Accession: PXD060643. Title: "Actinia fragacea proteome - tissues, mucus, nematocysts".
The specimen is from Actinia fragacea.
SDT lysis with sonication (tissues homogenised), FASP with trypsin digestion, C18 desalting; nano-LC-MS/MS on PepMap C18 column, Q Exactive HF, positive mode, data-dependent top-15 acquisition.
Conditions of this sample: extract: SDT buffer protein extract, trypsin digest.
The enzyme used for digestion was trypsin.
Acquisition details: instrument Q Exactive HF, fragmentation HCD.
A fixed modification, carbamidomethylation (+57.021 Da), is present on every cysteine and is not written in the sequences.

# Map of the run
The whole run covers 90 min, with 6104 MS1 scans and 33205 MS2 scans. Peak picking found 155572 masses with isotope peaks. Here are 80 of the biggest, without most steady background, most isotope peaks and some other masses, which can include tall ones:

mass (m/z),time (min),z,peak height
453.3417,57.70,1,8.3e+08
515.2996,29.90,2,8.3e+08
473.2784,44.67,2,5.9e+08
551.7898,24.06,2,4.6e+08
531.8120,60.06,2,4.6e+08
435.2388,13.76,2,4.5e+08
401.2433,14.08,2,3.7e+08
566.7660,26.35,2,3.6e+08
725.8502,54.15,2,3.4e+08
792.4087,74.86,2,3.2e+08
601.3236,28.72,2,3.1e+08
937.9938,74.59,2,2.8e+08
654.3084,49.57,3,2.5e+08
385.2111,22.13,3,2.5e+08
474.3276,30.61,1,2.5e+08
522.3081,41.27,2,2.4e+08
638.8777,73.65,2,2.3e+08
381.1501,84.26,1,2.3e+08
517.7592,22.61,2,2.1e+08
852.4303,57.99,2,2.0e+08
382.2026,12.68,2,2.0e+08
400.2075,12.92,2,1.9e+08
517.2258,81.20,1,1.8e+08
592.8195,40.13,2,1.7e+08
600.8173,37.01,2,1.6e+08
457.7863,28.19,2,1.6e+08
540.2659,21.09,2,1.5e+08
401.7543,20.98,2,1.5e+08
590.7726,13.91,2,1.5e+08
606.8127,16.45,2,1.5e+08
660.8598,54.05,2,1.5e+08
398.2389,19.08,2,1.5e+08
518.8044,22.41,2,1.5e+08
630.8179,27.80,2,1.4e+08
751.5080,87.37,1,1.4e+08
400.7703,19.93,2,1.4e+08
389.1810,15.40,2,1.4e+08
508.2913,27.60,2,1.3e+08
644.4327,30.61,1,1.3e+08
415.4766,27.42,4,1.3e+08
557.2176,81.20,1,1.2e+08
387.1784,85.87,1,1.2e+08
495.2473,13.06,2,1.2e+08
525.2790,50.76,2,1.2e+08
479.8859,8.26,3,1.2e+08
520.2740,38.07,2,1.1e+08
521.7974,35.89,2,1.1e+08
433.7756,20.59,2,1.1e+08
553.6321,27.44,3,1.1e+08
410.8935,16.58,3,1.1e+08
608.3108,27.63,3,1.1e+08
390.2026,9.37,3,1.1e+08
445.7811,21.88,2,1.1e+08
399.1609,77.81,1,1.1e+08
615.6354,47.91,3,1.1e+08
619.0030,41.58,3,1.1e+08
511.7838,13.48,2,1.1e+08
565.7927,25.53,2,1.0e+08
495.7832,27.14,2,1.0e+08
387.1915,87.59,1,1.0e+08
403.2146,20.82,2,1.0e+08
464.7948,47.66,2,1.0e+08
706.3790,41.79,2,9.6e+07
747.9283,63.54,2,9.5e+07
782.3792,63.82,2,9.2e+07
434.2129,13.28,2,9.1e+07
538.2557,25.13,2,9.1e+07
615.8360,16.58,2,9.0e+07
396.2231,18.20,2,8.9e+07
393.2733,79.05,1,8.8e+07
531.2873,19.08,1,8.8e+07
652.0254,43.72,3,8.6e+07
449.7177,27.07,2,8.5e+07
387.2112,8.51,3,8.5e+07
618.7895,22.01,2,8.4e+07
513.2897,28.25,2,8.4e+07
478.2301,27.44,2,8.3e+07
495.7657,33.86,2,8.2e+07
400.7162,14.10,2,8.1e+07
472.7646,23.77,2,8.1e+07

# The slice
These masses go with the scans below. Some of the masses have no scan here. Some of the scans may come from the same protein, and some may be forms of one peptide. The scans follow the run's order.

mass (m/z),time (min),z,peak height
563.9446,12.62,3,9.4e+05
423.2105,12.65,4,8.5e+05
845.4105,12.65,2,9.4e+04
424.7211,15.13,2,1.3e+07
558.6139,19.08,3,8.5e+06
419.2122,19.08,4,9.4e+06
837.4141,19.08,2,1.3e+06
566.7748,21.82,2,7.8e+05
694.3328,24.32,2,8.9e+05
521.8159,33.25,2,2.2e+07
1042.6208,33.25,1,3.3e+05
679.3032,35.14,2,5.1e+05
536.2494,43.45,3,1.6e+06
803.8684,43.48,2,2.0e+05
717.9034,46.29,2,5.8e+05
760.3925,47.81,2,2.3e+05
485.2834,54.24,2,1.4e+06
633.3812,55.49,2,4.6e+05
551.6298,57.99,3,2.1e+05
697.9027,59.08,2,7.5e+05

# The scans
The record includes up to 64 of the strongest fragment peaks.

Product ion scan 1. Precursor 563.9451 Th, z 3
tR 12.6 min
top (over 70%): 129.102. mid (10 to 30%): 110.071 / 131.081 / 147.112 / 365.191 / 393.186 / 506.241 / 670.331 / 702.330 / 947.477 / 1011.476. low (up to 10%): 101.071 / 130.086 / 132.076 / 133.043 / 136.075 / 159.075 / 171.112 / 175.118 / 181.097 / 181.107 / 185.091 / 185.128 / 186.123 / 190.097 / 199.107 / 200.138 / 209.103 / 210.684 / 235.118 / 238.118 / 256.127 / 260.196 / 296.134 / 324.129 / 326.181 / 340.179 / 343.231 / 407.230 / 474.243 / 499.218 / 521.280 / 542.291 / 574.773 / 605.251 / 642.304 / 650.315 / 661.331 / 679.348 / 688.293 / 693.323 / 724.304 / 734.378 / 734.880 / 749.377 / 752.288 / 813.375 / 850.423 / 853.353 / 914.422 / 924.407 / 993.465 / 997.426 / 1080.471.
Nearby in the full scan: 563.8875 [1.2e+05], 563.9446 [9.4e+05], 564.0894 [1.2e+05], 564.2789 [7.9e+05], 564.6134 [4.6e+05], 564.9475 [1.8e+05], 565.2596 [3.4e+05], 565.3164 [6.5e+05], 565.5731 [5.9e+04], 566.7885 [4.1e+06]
Peak assignments:
147.112  y1 +K
260.196  y2 +I
407.230  y3 +M(+15.99)
650.315  y5 +QD
813.375  y6 +Y
914.422  y7 +T
1011.476  y8 +P
506.241  y8^2+
574.773  y9^2+ +H
702.330  y12^2+ +PSA
159.075  b2 +SA
542.291  b6
679.348  b7 +H
340.179  b7^2+
642.304  b12^2+
129.102  y1-18
130.086  y1-17
343.231  y3-64
749.377  y6-64
850.423  y7-64
947.477  y8-64
993.465  y8-18
474.243  y8-64^2+
670.331  y12-64^2+
693.323  y12-18^2+
661.331  b7-18
131.081  a2
238.118  PSA-18 internal
256.127  PSA internal
296.134  SAH internal
393.186  PSAH internal
605.251  PTYQD internal
752.288  PTYQDM(+15.99) internal
101.071  immonium Q
110.071  immonium H
136.075  immonium Y
Best hit: SAKPSAHPTYQDM(+15.99)IK
Reliability: confident, 99%
Source protein: Late histone H1-like (LOC116294630, A0A6P8HP23, Actinia tenebrosa)

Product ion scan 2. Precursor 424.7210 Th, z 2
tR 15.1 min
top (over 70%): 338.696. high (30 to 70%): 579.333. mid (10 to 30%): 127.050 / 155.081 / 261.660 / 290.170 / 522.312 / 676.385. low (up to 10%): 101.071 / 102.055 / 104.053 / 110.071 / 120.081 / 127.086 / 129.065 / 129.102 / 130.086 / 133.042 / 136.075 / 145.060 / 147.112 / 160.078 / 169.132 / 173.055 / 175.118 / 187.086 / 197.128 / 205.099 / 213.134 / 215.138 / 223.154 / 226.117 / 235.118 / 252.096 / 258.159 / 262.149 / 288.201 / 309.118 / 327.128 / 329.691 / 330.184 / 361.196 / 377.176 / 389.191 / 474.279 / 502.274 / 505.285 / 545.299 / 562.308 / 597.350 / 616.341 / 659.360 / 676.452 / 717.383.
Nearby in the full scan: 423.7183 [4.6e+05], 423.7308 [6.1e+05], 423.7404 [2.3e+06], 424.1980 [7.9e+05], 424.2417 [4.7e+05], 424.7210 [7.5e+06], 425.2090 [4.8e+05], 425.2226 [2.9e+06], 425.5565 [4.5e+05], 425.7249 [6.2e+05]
Peak assignments:
175.118  y1 +R
288.201  y2 +L
522.312  y4 +PH
261.660  y4^2+
579.333  y5 +G
290.170  y5^2+
676.385  y6 +P
338.696  y6^2+
173.055  b2 +GD
327.128  b4 +PG
505.285  y4-17
562.308  y5-17
659.360  y6-17
330.184  y6-17^2+
252.096  b3-18
309.118  b4-18
145.060  a2
127.086  PG-28 internal
155.081  PG internal
235.118  PH internal
389.191  PGPH internal
502.274  PGPHL internal
110.071  immonium H
Best hit: GDPGPHLR
Reliability: confident, 99%
Source protein: Late histone H1-like (LOC116294630, A0A6P8HP23, Actinia tenebrosa)

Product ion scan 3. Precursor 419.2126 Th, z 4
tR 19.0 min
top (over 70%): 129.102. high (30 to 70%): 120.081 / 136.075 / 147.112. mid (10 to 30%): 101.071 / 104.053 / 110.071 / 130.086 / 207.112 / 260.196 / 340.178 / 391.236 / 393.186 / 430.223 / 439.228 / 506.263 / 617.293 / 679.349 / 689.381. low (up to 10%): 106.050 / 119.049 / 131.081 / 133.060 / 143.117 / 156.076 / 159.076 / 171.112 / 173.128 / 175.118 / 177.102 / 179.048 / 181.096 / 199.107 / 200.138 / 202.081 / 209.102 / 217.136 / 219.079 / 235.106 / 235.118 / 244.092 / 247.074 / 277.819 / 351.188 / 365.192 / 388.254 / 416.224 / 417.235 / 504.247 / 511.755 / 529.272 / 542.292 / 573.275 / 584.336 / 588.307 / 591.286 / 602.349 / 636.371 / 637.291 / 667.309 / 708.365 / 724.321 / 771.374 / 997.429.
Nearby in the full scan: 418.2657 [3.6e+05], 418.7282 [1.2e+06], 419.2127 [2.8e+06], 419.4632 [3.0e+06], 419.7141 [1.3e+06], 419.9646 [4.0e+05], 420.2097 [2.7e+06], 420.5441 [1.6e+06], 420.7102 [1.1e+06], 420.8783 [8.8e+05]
Relative to scan 1, this peptide measures about 15.99 Da lighter. Shared peaks include scan 1's b2, b6, b7, b7^2+, y1 and y2. Shifted by that mass: that scan's y3 to 391.236.
Peak assignments:
147.112  y1 +K
260.196  y2 +I
391.236  y3 +M
506.263  y4 +D
159.076  b2 +SA
542.292  b6
679.349  b7 +H
340.178  b7^2+
439.228  b9^2+ +PT
129.102  y1-18
130.086  y1-17
617.293  y5-17
637.291  y11-17^2+
430.223  b9-18^2+
511.755  b10-18^2+
131.081  a2
171.112  PT-28 internal
181.096  PT-18 internal
199.107  PT internal
200.138  AK internal
209.102  AH internal
219.079  DM-28 internal
235.118  HP internal
244.092  QD internal
247.074  DM internal
393.186  PSAH internal
591.286  PSAHPT internal
101.071  immonium Q
104.053  immonium M
110.071  immonium H
136.075  immonium Y
Best hit: SAKPSAHPTYQDMIK
Reliability: confident, 99%
Source protein: Late histone H1-like (LOC116294630, A0A6P8HP23, Actinia tenebrosa)

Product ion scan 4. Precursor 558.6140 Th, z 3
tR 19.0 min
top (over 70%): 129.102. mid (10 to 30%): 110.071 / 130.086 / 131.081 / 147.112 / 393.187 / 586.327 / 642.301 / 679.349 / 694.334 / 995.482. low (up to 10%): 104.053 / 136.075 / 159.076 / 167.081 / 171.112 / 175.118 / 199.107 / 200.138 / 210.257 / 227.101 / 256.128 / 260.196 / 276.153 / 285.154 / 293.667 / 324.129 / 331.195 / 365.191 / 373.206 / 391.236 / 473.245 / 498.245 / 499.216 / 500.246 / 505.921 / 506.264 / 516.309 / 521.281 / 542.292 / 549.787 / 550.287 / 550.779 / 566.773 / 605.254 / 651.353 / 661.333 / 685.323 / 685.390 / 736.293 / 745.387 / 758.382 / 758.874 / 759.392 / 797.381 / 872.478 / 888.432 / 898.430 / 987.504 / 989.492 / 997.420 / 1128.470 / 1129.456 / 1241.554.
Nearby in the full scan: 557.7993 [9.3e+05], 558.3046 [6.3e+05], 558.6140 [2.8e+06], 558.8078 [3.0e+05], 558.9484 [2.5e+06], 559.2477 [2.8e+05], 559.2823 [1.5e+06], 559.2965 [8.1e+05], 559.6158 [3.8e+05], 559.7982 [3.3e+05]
The same neutral mass as scan 3, at another charge and at about the same time. The peaks in common include scan 3's b2, b6, b7, y1, y2, y3 and y4.
Peak assignments:
147.112  y1 +K
260.196  y2 +I
391.236  y3 +M
506.264  y4 +D
797.381  y6 +YQ
898.430  y7 +T
995.482  y8 +P
498.245  y8^2+
566.773  y9^2+ +H
694.334  y12^2+ +PSA
758.382  y13^2+ +K
505.921  y13^3+
159.076  b2 +SA
542.292  b6
679.349  b7 +H
642.301  b12^2+
129.102  y1-18
130.086  y1-17
685.323  y12-18^2+
661.333  b7-18
131.081  a2
651.353  a7
171.112  PT-28 internal
199.107  PT internal
200.138  AK internal
256.128  PSA internal
393.187  PSAH internal
605.254  PTYQD internal
736.293  PTYQDM internal
104.053  immonium M
110.071  immonium H
136.075  immonium Y
Best hit: SAKPSAHPTYQDMIK
Reliability: confident, 99%
Source protein: Late histone H1-like (LOC116294630, A0A6P8HP23, Actinia tenebrosa)

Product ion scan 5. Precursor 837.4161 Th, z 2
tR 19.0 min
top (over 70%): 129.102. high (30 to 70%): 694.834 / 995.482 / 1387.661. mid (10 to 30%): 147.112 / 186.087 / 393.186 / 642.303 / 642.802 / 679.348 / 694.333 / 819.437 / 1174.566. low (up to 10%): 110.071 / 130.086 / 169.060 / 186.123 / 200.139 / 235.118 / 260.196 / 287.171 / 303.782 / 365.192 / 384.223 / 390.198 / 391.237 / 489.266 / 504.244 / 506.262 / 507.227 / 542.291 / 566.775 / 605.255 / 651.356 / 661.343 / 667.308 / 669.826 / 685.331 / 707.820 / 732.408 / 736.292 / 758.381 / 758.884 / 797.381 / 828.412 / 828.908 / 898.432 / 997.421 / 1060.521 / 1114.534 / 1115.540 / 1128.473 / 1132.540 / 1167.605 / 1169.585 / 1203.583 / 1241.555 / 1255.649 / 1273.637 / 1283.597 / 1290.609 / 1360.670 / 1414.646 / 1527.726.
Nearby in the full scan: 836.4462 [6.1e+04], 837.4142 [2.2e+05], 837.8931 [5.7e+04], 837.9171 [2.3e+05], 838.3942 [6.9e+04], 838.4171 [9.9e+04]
The same neutral mass as scan 4, at another charge and at about the same time. The peaks in common include scan 4's y3, y4, y6, y7, y8, y9^2+, y12^2+ and y13^2+.
Peak assignments:
147.112  y1 +K
260.196  y2 +I
391.237  y3 +M
506.262  y4 +D
797.381  y6 +YQ
898.432  y7 +T
995.482  y8 +P
1132.540  y9 +H
566.775  y9^2+
1203.583  y10 +A
1290.609  y11 +S
1387.661  y12 +P
694.333  y12^2+
758.381  y13^2+ +K
287.171  b3 +SAK
384.223  b4 +P
542.291  b6 +SA
679.348  b7 +H
1283.597  b12
642.303  b12^2+
1414.646  b13 +M
707.820  b13^2+
1527.726  b14 +I
129.102  y1-18
130.086  y1-17
1114.534  y9-18
685.331  y12-18^2+
661.343  b7-18
651.356  a7
828.412  precursor-18^2+
828.908  precursor-17^2+
200.139  AK internal
235.118  HP internal
393.186  PSAH internal
605.255  PTYQD internal
736.292  PTYQDM internal
110.071  immonium H
642.802  b12^2+ 13C
694.834  y12^2+ 13C
758.884  y13^2+ 13C
1115.540  y9-18 13C
Best hit: SAKPSAHPTYQDMIK
Reliability: confident, 99%
Source protein: Late histone H1-like (LOC116294630, A0A6P8HP23, Actinia tenebrosa)

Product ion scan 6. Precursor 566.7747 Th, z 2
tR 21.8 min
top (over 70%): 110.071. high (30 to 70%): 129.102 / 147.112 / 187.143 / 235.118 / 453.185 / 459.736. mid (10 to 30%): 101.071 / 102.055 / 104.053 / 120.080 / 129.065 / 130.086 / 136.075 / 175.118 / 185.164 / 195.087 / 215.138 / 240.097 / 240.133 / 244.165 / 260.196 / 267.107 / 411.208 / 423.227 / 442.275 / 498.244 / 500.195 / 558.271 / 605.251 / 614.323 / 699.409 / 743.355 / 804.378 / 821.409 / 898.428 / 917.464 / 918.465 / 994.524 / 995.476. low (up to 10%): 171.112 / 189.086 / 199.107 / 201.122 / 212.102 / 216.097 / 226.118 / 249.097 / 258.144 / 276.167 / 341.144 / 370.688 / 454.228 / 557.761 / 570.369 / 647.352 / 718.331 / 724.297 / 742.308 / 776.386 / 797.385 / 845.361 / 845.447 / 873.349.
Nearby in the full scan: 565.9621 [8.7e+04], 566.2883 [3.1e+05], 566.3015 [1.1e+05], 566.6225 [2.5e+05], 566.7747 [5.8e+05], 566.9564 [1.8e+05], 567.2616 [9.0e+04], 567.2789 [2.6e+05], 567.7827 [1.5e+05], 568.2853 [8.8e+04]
Against scan 5, this peptide measures about 541.28 Da lighter. Recurring here: scan 5's y1, y2, y6, y7 and y8. Shifted by that mass: that scan's b12 to 742.308 (b6 here), b13 to 873.349 (b7 here).
Peak assignments:
147.112  y1 +K
260.196  y2 +I
797.385  y6
898.428  y7 +T
995.476  y8 +P
498.244  y8^2+
235.118  b2 +HP
742.308  b6
873.349  b7 +M
129.102  y1-18
130.086  y1-17
724.297  b6-18
845.361  a7
557.761  precursor-18^2+
605.251  PTYQD internal
101.071  immonium Q
104.053  immonium M
110.071  immonium H
136.075  immonium Y
Best hit: HPTYQDMIK
Reliability: confident, 99%
Source protein: Late histone H1-like (LOC116294630, A0A6P8HP23, Actinia tenebrosa)

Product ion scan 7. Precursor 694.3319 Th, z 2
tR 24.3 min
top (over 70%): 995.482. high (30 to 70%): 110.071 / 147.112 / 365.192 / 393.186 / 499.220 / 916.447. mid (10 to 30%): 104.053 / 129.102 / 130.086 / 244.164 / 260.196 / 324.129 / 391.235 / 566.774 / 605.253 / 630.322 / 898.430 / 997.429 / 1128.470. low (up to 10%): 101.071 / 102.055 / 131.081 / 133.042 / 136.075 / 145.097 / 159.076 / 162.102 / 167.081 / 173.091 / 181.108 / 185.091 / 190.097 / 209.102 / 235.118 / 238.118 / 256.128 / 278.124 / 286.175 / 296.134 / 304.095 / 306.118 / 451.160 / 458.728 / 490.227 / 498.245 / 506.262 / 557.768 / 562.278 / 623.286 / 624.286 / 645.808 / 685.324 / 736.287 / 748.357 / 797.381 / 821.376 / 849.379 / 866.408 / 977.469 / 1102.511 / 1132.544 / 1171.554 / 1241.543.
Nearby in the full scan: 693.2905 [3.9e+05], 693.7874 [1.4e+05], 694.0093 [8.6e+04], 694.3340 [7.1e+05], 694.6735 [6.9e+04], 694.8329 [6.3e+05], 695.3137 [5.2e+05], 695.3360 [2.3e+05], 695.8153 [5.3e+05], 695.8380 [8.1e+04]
Against scan 6, this peptide measures about 255.11 Da heavier. The peaks in common include scan 6's y1, y2, y6, y7, y8 and y8^2+. Shifted by that mass: scan 6's b6 to 997.429 (b9 here), b7 to 1128.470 (b10 here).
Peak assignments:
147.112  y1 +K
260.196  y2 +I
391.235  y3 +M
506.262  y4 +D
797.381  y6 +YQ
898.430  y7 +T
995.482  y8 +P
498.245  y8^2+
1132.544  y9 +H
566.774  y9^2+
645.808  y11^2+ +SA
185.091  b2 +PS
256.128  b3 +A
393.186  b4 +H
997.429  b9
499.220  b9^2+
1128.470  b10 +M
129.102  y1-18
130.086  y1-17
977.469  y8-18
557.768  y9-18^2+
167.081  b2-18
238.118  b3-18
365.192  a4
685.324  precursor-18^2+
131.081  SA-28 internal
159.076  SA internal
181.108  AH-28 internal
209.102  AH internal
235.118  HP internal
278.124  SAH-18 internal
296.134  SAH internal
490.227  PTYQ internal
605.253  PTYQD internal
101.071  immonium Q
104.053  immonium M
110.071  immonium H
136.075  immonium Y
Best hit: PSAHPTYQDMIK
Reliability: confident, 99%
Source protein: Late histone H1-like (LOC116294630, A0A6P8HP23, Actinia tenebrosa)

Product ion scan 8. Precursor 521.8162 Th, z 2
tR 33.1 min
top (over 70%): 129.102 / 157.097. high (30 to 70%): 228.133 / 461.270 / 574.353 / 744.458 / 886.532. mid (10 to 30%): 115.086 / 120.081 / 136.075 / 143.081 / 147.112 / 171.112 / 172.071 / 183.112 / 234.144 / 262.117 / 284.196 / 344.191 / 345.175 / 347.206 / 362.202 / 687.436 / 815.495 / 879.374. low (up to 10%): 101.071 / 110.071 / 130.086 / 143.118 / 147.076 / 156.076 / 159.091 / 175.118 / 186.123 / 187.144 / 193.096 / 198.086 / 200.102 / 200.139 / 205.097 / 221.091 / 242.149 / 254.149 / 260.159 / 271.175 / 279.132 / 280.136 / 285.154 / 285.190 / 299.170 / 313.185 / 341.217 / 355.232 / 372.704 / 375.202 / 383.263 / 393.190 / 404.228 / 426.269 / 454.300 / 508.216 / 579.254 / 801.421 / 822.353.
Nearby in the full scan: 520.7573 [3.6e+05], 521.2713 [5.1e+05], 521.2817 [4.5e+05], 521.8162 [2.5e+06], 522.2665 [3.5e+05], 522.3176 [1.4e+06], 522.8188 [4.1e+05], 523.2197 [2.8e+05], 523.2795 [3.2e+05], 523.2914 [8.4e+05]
Peak assignments:
147.112  y1 +K
234.144  y2 +S
362.202  y3 +Q
461.270  y4 +V
574.353  y5 +L
687.436  y6 +L
744.458  y7 +G
815.495  y8 +A
886.532  y9 +A
157.097  b2 +GV
228.133  b3 +A
299.170  b4 +A
130.086  y1-17
344.191  y3-18
345.175  y3-17
129.102  a2
200.139  a3
271.175  a4
115.086  AA-28 internal
143.081  AA internal
143.118  VA-28 internal
171.112  VA internal
200.102  AAG internal
242.149  VAA internal
284.196  GLL internal
313.185  AAGL internal
341.217  LVQ internal
355.232  AGLL internal
383.263  GLLV internal
454.300  LLVQ internal
101.071  immonium Q
Best hit: GVAAGLLVQSK
Reliability: confident, 99%
Source protein: Late histone H1-like (LOC116294630, A0A6P8HP23, Actinia tenebrosa)

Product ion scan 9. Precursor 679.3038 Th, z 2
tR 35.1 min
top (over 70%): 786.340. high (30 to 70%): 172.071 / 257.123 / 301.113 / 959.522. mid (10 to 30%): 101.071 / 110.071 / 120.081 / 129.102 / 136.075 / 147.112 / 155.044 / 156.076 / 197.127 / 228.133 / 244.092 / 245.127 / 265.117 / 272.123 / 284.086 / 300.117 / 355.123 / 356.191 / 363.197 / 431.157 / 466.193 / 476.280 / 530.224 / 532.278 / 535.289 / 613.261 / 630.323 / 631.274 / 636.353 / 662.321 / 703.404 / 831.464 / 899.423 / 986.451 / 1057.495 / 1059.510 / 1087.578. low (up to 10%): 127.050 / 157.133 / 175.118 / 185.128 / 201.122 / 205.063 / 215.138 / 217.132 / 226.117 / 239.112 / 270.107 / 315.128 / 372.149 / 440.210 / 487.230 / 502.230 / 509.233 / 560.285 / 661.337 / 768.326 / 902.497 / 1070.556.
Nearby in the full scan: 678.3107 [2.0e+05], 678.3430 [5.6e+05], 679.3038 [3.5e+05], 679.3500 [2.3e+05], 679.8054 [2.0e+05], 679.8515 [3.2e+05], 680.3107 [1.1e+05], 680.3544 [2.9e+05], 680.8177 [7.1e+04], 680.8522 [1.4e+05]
Peak assignments:
156.076  y1 +H
257.123  y2 +T
356.191  y3 +V
487.230  y4 +M
786.340  y7 +PSD
899.423  y8 +L
986.451  y9 +S
1057.495  y10 +A
172.071  b2 +GN
301.113  b3 +E
372.149  b4 +A
239.112  y2-18
768.326  y7-18
155.044  b2-17
284.086  b3-17
355.123  b4-17
300.117  PSD internal
315.128  NEA internal
431.157  PSDM internal
530.224  PSDMV internal
631.274  PSDMVT internal
110.071  immonium H
Best hit: GNEASLPSDMVTH
Reliability: confident, 99%
Source protein: Calcineurin subunit B type 1 (LOC116295216, A0A6P8HR40, Actinia tenebrosa)

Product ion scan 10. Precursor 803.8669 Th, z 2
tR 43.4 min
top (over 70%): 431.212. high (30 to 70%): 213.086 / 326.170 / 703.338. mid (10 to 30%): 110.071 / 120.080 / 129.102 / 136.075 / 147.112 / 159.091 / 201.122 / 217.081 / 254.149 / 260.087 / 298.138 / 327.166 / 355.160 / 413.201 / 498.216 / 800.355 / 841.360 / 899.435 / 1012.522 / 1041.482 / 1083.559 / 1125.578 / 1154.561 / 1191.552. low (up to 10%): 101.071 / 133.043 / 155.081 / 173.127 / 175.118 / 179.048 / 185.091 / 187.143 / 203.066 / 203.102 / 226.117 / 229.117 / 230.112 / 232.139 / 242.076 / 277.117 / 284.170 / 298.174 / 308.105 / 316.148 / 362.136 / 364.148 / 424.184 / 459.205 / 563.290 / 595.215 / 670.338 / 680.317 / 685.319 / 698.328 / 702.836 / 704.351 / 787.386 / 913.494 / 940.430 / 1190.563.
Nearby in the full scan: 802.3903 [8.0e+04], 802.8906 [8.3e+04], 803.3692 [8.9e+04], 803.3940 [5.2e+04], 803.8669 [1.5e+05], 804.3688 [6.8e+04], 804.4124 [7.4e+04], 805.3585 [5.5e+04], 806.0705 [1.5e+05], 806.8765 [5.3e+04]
Peak assignments:
147.112  y1 +K
284.170  y2 +H
899.435  y8
1012.522  y9 +I
1083.559  y10 +A
217.081  b2 +SE
364.148  b3 +F
595.215  b5 +CA
129.102  y1-18
110.071  immonium H
120.080  immonium F
133.043  immonium C(cam)
Best hit: SEFCAIVGNMDVHK
Reliability: confident, 99%
Source protein: Calcineurin subunit B type 1 (LOC116295216, A0A6P8HR40, Actinia tenebrosa)

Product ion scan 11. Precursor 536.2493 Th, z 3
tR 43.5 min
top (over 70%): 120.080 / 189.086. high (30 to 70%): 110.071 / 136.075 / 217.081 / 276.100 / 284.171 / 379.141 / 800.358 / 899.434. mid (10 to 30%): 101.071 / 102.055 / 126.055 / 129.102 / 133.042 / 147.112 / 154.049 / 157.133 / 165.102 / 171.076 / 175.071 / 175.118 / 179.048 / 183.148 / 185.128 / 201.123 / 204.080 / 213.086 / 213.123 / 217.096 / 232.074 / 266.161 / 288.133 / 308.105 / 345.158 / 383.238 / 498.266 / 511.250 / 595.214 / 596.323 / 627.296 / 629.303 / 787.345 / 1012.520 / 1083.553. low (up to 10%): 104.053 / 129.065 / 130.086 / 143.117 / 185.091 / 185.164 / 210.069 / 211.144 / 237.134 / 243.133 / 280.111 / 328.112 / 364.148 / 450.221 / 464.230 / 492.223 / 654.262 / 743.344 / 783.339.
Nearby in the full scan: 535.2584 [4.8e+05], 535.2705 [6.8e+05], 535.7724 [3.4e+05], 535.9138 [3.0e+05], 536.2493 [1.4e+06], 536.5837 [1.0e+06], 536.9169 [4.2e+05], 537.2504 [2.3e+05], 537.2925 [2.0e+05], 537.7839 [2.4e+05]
Same neutral mass as scan 10, in a different charge state and at about the same time. The peaks in common include that scan's b2, b3, b5, y1, y2, y8, y9 and y10.
Peak assignments:
147.112  y1 +K
284.171  y2 +H
383.238  y3 +V
498.266  y4 +D
629.303  y5 +M
743.344  y6 +N
899.434  y8 +VG
450.221  y8^2+
1012.520  y9 +I
1083.553  y10 +A
217.081  b2 +SE
364.148  b3 +F
595.214  b5 +CA
129.102  y1-18
130.086  y1-17
266.161  y2-18
783.339  y7-17
189.086  a2
157.133  AI-28 internal
185.128  AI internal
204.080  CA-28 internal
232.074  CA internal
237.134  VH internal
280.111  FC-28 internal
308.105  FC internal
345.158  CAI internal
379.141  FCA internal
492.223  FCAI internal
102.055  immonium E
104.053  immonium M
110.071  immonium H
120.080  immonium F
133.042  immonium C(cam)
Best hit: SEFCAIVGNMDVHK
Reliability: confident, 99%
Source protein: Calcineurin subunit B type 1 (LOC116295216, A0A6P8HR40, Actinia tenebrosa)

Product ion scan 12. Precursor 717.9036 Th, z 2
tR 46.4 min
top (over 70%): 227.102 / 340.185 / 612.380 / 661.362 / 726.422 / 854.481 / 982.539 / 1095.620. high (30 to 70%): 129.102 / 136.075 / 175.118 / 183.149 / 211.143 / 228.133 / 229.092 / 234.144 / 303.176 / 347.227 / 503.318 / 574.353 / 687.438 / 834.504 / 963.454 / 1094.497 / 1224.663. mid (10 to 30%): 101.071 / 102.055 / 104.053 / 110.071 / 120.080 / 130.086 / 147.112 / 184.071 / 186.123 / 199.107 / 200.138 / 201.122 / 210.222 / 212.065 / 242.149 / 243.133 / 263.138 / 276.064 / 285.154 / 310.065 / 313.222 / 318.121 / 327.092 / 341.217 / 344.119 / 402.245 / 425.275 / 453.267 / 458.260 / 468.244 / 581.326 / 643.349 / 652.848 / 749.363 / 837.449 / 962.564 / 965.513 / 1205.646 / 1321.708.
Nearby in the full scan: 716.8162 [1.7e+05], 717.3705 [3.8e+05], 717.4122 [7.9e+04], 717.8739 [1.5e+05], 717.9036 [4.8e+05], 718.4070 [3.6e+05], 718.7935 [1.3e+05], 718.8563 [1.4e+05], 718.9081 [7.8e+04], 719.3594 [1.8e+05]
Peak assignments:
175.118  y1 +R
303.176  y2 +Q
402.245  y3 +V
612.380  y5 +PL
726.422  y6 +N
854.481  y7 +Q
982.539  y8 +Q
1095.620  y9 +L
1224.663  y10 +E
1321.708  y11 +P
661.362  y11^2+
211.143  b2 +LP
340.185  b3 +E
453.267  b4 +L
581.326  b5 +Q
837.449  y7-17
965.513  y8-17
652.848  y11-17^2+
183.149  a2
425.275  a4
199.107  PE-28 internal
200.138  VQ-28 internal
227.102  PE internal
228.133  VQ internal
242.149  LQ internal
243.133  EL internal
341.217  LVQ internal
468.244  PELQ internal
101.071  immonium Q
102.055  immonium E
Best hit: LPELQQNPLVQR
Reliability: confident, 99%
Source protein: Calcineurin subunit B type 1 (LOC116295216, A0A6P8HR40, Actinia tenebrosa)

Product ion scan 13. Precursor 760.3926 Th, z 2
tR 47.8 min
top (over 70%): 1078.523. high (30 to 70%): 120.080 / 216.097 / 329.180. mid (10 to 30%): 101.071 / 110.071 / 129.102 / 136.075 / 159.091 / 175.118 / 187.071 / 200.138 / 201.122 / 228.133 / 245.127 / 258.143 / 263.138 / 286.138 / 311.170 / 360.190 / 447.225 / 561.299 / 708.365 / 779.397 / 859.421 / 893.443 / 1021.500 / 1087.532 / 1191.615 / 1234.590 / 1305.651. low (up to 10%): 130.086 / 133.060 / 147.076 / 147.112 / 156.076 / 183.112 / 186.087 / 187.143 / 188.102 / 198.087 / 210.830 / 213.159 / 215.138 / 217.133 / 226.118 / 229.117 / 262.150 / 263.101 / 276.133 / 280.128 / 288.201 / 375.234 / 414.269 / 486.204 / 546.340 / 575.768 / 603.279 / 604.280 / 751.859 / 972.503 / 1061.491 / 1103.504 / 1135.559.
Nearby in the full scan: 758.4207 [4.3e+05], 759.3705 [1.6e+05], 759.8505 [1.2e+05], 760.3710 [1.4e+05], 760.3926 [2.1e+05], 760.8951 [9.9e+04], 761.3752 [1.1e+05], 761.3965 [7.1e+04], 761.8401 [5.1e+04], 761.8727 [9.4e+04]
Peak assignments:
175.118  y1 +R
262.150  y2 +S
375.234  y3 +L
561.299  y5 +GE
708.365  y6 +F
779.397  y7 +A
893.443  y8 +N
447.225  y8^2+
1021.500  y9 +Q
1078.523  y10 +G
1191.615  y11 +I
1305.651  y12 +N
215.138  b2 +IT
329.180  b3 +N
245.127  y2-17
1061.491  y10-17
311.170  b3-18
187.143  a2
183.112  LS-18 internal
186.087  GQ internal
187.071  GE internal
188.102  TN-28 internal
198.087  TN-18 internal
200.138  NI-28 internal
201.122  LS internal
216.097  TN internal
228.133  NI internal
276.133  AFG internal
101.071  immonium Q
120.080  immonium F
Best hit: ITNIGQNAFGELSR
Reliability: confident, 99%
Source protein: Uncharacterized protein LOC116299704 isoform X1 (LOC116299704, A0A6P8IDH1, Actinia tenebrosa)

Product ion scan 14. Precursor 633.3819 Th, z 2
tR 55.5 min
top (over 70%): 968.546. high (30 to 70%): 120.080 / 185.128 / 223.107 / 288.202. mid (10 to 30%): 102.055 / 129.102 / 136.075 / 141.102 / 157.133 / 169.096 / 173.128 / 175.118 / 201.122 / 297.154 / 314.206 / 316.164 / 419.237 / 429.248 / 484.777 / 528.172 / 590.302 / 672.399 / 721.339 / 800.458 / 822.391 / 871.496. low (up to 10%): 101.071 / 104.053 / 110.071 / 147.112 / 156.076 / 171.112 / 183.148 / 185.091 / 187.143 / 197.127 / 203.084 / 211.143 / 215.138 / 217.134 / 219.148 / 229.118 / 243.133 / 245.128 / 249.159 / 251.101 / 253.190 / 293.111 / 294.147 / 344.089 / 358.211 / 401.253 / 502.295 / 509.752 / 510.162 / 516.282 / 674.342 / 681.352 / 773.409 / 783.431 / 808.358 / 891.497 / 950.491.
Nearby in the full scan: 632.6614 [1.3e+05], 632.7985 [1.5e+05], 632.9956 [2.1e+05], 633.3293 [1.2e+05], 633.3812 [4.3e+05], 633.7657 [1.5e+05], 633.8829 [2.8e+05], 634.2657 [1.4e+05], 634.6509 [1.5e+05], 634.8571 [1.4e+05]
Peak assignments:
175.118  y1 +R
288.202  y2 +I
502.295  y4 +VD
672.399  y6 +GI
800.458  y7 +Q
871.496  y8 +A
968.546  y9 +P
484.777  y9^2+
185.128  b2 +IA
783.431  y7-17
157.133  a2
297.154  PAQ internal
101.071  immonium Q
Best hit: IAIPAQGIVDIR
Reliability: confident, 99%
Source protein: Transcriptional activator protein Pur-beta-like isoform X1 (LOC116306205, A0A6P8IY80, Actinia tenebrosa)

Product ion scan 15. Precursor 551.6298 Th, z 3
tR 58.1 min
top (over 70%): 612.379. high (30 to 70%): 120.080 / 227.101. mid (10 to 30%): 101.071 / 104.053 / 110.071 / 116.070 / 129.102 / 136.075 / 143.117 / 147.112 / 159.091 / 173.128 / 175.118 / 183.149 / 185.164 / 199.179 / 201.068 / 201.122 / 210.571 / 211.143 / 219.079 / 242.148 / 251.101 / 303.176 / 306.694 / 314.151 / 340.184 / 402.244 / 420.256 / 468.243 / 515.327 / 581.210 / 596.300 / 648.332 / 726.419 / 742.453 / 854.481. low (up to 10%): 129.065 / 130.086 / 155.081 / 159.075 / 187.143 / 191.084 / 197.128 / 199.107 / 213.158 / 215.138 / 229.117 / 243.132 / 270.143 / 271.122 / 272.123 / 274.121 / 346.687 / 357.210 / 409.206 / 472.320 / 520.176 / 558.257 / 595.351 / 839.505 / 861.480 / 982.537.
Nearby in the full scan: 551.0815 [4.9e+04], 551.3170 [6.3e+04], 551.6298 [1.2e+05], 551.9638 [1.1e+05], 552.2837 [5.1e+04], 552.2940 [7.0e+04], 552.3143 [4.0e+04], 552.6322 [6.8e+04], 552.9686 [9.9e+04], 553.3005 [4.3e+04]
Compared with scan 12, this peptide measures about 218.07 Da heavier. The peaks in common include scan 12's y1, y2, y3, y5, y6, y7 and y8. Moved by the same mass: scan 12's b3 to 558.257 (b5 here).
Peak assignments:
175.118  y1 +R
303.176  y2 +Q
402.244  y3 +V
515.327  y4 +L
612.379  y5 +P
306.694  y5^2+
726.419  y6 +N
854.481  y7 +Q
982.537  y8 +Q
219.079  b2 +MS
558.257  b5 +LPE
595.351  y5-17
201.068  b2-18
314.151  b3-18
191.084  a2
340.184  LPE internal
468.243  PELQ internal
596.300  PELQQ internal
101.071  immonium Q
104.053  immonium M
Best hit: MSLPELQQNPLVQR
Reliability: confident, 99%
Source protein: Calcineurin subunit B type 1 (LOC116295216, A0A6P8HR40, Actinia tenebrosa)

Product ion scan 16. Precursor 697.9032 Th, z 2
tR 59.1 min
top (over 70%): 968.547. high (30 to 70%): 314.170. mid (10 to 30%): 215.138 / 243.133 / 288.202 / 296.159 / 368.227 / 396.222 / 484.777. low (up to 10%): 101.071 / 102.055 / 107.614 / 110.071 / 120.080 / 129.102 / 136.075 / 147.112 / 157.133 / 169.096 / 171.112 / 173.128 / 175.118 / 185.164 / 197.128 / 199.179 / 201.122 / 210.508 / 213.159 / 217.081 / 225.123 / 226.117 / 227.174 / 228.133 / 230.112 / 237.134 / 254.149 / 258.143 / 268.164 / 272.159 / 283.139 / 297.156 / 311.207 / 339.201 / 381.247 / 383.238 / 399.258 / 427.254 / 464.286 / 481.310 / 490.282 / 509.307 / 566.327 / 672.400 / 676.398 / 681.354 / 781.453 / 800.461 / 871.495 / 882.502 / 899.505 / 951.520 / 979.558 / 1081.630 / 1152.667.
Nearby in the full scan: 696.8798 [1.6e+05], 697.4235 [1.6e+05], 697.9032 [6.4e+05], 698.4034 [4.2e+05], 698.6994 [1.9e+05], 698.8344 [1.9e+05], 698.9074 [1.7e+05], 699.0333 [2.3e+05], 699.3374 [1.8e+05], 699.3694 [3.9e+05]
Relative to scan 14, this peptide measures about 129.04 Da heavier. Recurring here: scan 14's y1, y2, y6, y7, y8, y9 and y9^2+. Moved by the same mass: scan 14's b2 to 314.170 (b3 here).
Peak assignments:
175.118  y1 +R
288.202  y2 +I
672.400  y6
800.461  y7 +Q
871.495  y8 +A
968.547  y9 +P
484.777  y9^2+
1081.630  y10 +I
1152.667  y11 +A
243.133  b2 +EI
314.170  b3 +A
427.254  b4 +I
951.520  y9-17
225.123  b2-18
296.159  b3-18
102.055  a1
215.138  a2
399.258  a4
169.096  PA internal
171.112  GI internal
185.164  IV-28 internal
213.159  IV internal
297.156  PAQ internal
566.327  PAQGIV internal
101.071  immonium Q
Best hit: EIAIPAQGIVDIR
Reliability: confident, 99%
Source protein: Transcriptional activator protein Pur-beta-like isoform X1 (LOC116306205, A0A6P8IY80, Actinia tenebrosa)

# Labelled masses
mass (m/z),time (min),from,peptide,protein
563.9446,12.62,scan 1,SAKPSAHPTYQDM(+15.99)IK,Late histone H1-like (A0A6P8HP23)
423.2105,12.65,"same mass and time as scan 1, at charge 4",SAKPSAHPTYQDM(+15.99)IK,Late histone H1-like (A0A6P8HP23)
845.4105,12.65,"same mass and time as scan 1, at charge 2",SAKPSAHPTYQDM(+15.99)IK,Late histone H1-like (A0A6P8HP23)
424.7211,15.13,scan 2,GDPGPHLR,Late histone H1-like (A0A6P8HP23)
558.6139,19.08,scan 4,SAKPSAHPTYQDMIK,Late histone H1-like (A0A6P8HP23)
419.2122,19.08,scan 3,SAKPSAHPTYQDMIK,Late histone H1-like (A0A6P8HP23)
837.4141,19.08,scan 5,SAKPSAHPTYQDMIK,Late histone H1-like (A0A6P8HP23)
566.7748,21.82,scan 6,HPTYQDMIK,Late histone H1-like (A0A6P8HP23)
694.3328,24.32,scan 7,PSAHPTYQDMIK,Late histone H1-like (A0A6P8HP23)
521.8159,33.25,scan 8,GVAAGLLVQSK,Late histone H1-like (A0A6P8HP23)
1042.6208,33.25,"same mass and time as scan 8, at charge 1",GVAAGLLVQSK,Late histone H1-like (A0A6P8HP23)
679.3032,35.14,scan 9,GNEASLPSDMVTH,Calcineurin subunit B type 1 (A0A6P8HR40)
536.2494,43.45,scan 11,SEFCAIVGNMDVHK,Calcineurin subunit B type 1 (A0A6P8HR40)
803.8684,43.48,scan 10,SEFCAIVGNMDVHK,Calcineurin subunit B type 1 (A0A6P8HR40)
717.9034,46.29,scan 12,LPELQQNPLVQR,Calcineurin subunit B type 1 (A0A6P8HR40)
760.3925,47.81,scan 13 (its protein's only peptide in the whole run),ITNIGQNAFGELSR,Uncharacterized protein LOC116299704 isoform X1 (A0A6P8IDH1) (rests on one peptide)
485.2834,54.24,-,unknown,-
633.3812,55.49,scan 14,IAIPAQGIVDIR,Transcriptional activator protein Pur-beta-like isoform X1 (A0A6P8IY80)
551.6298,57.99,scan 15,MSLPELQQNPLVQR,Calcineurin subunit B type 1 (A0A6P8HR40)
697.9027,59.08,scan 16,EIAIPAQGIVDIR,Transcriptional activator protein Pur-beta-like isoform X1 (A0A6P8IY80)

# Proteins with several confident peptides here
- Scans 1, 2, 3, 4, 5, 6, 7 and 8: 5 peptides of Late histone H1-like (LOC116294630, A0A6P8HP23, Actinia tenebrosa). These scans cover residues 52-66, 95-102 and 108-118 of its 223 residues.
- Scans 9, 10, 11, 12 and 15: 4 peptides of Calcineurin subunit B type 1 (LOC116295216, A0A6P8HR40, Actinia tenebrosa). These scans cover residues 2-14, 44-57 and 151-164 of its 170 residues.
- Scans 14 and 16: 2 peptides of Transcriptional activator protein Pur-beta-like isoform X1 (LOC116306205, A0A6P8IY80, Actinia tenebrosa). These scans cover residues 156-168 of its 255 residues.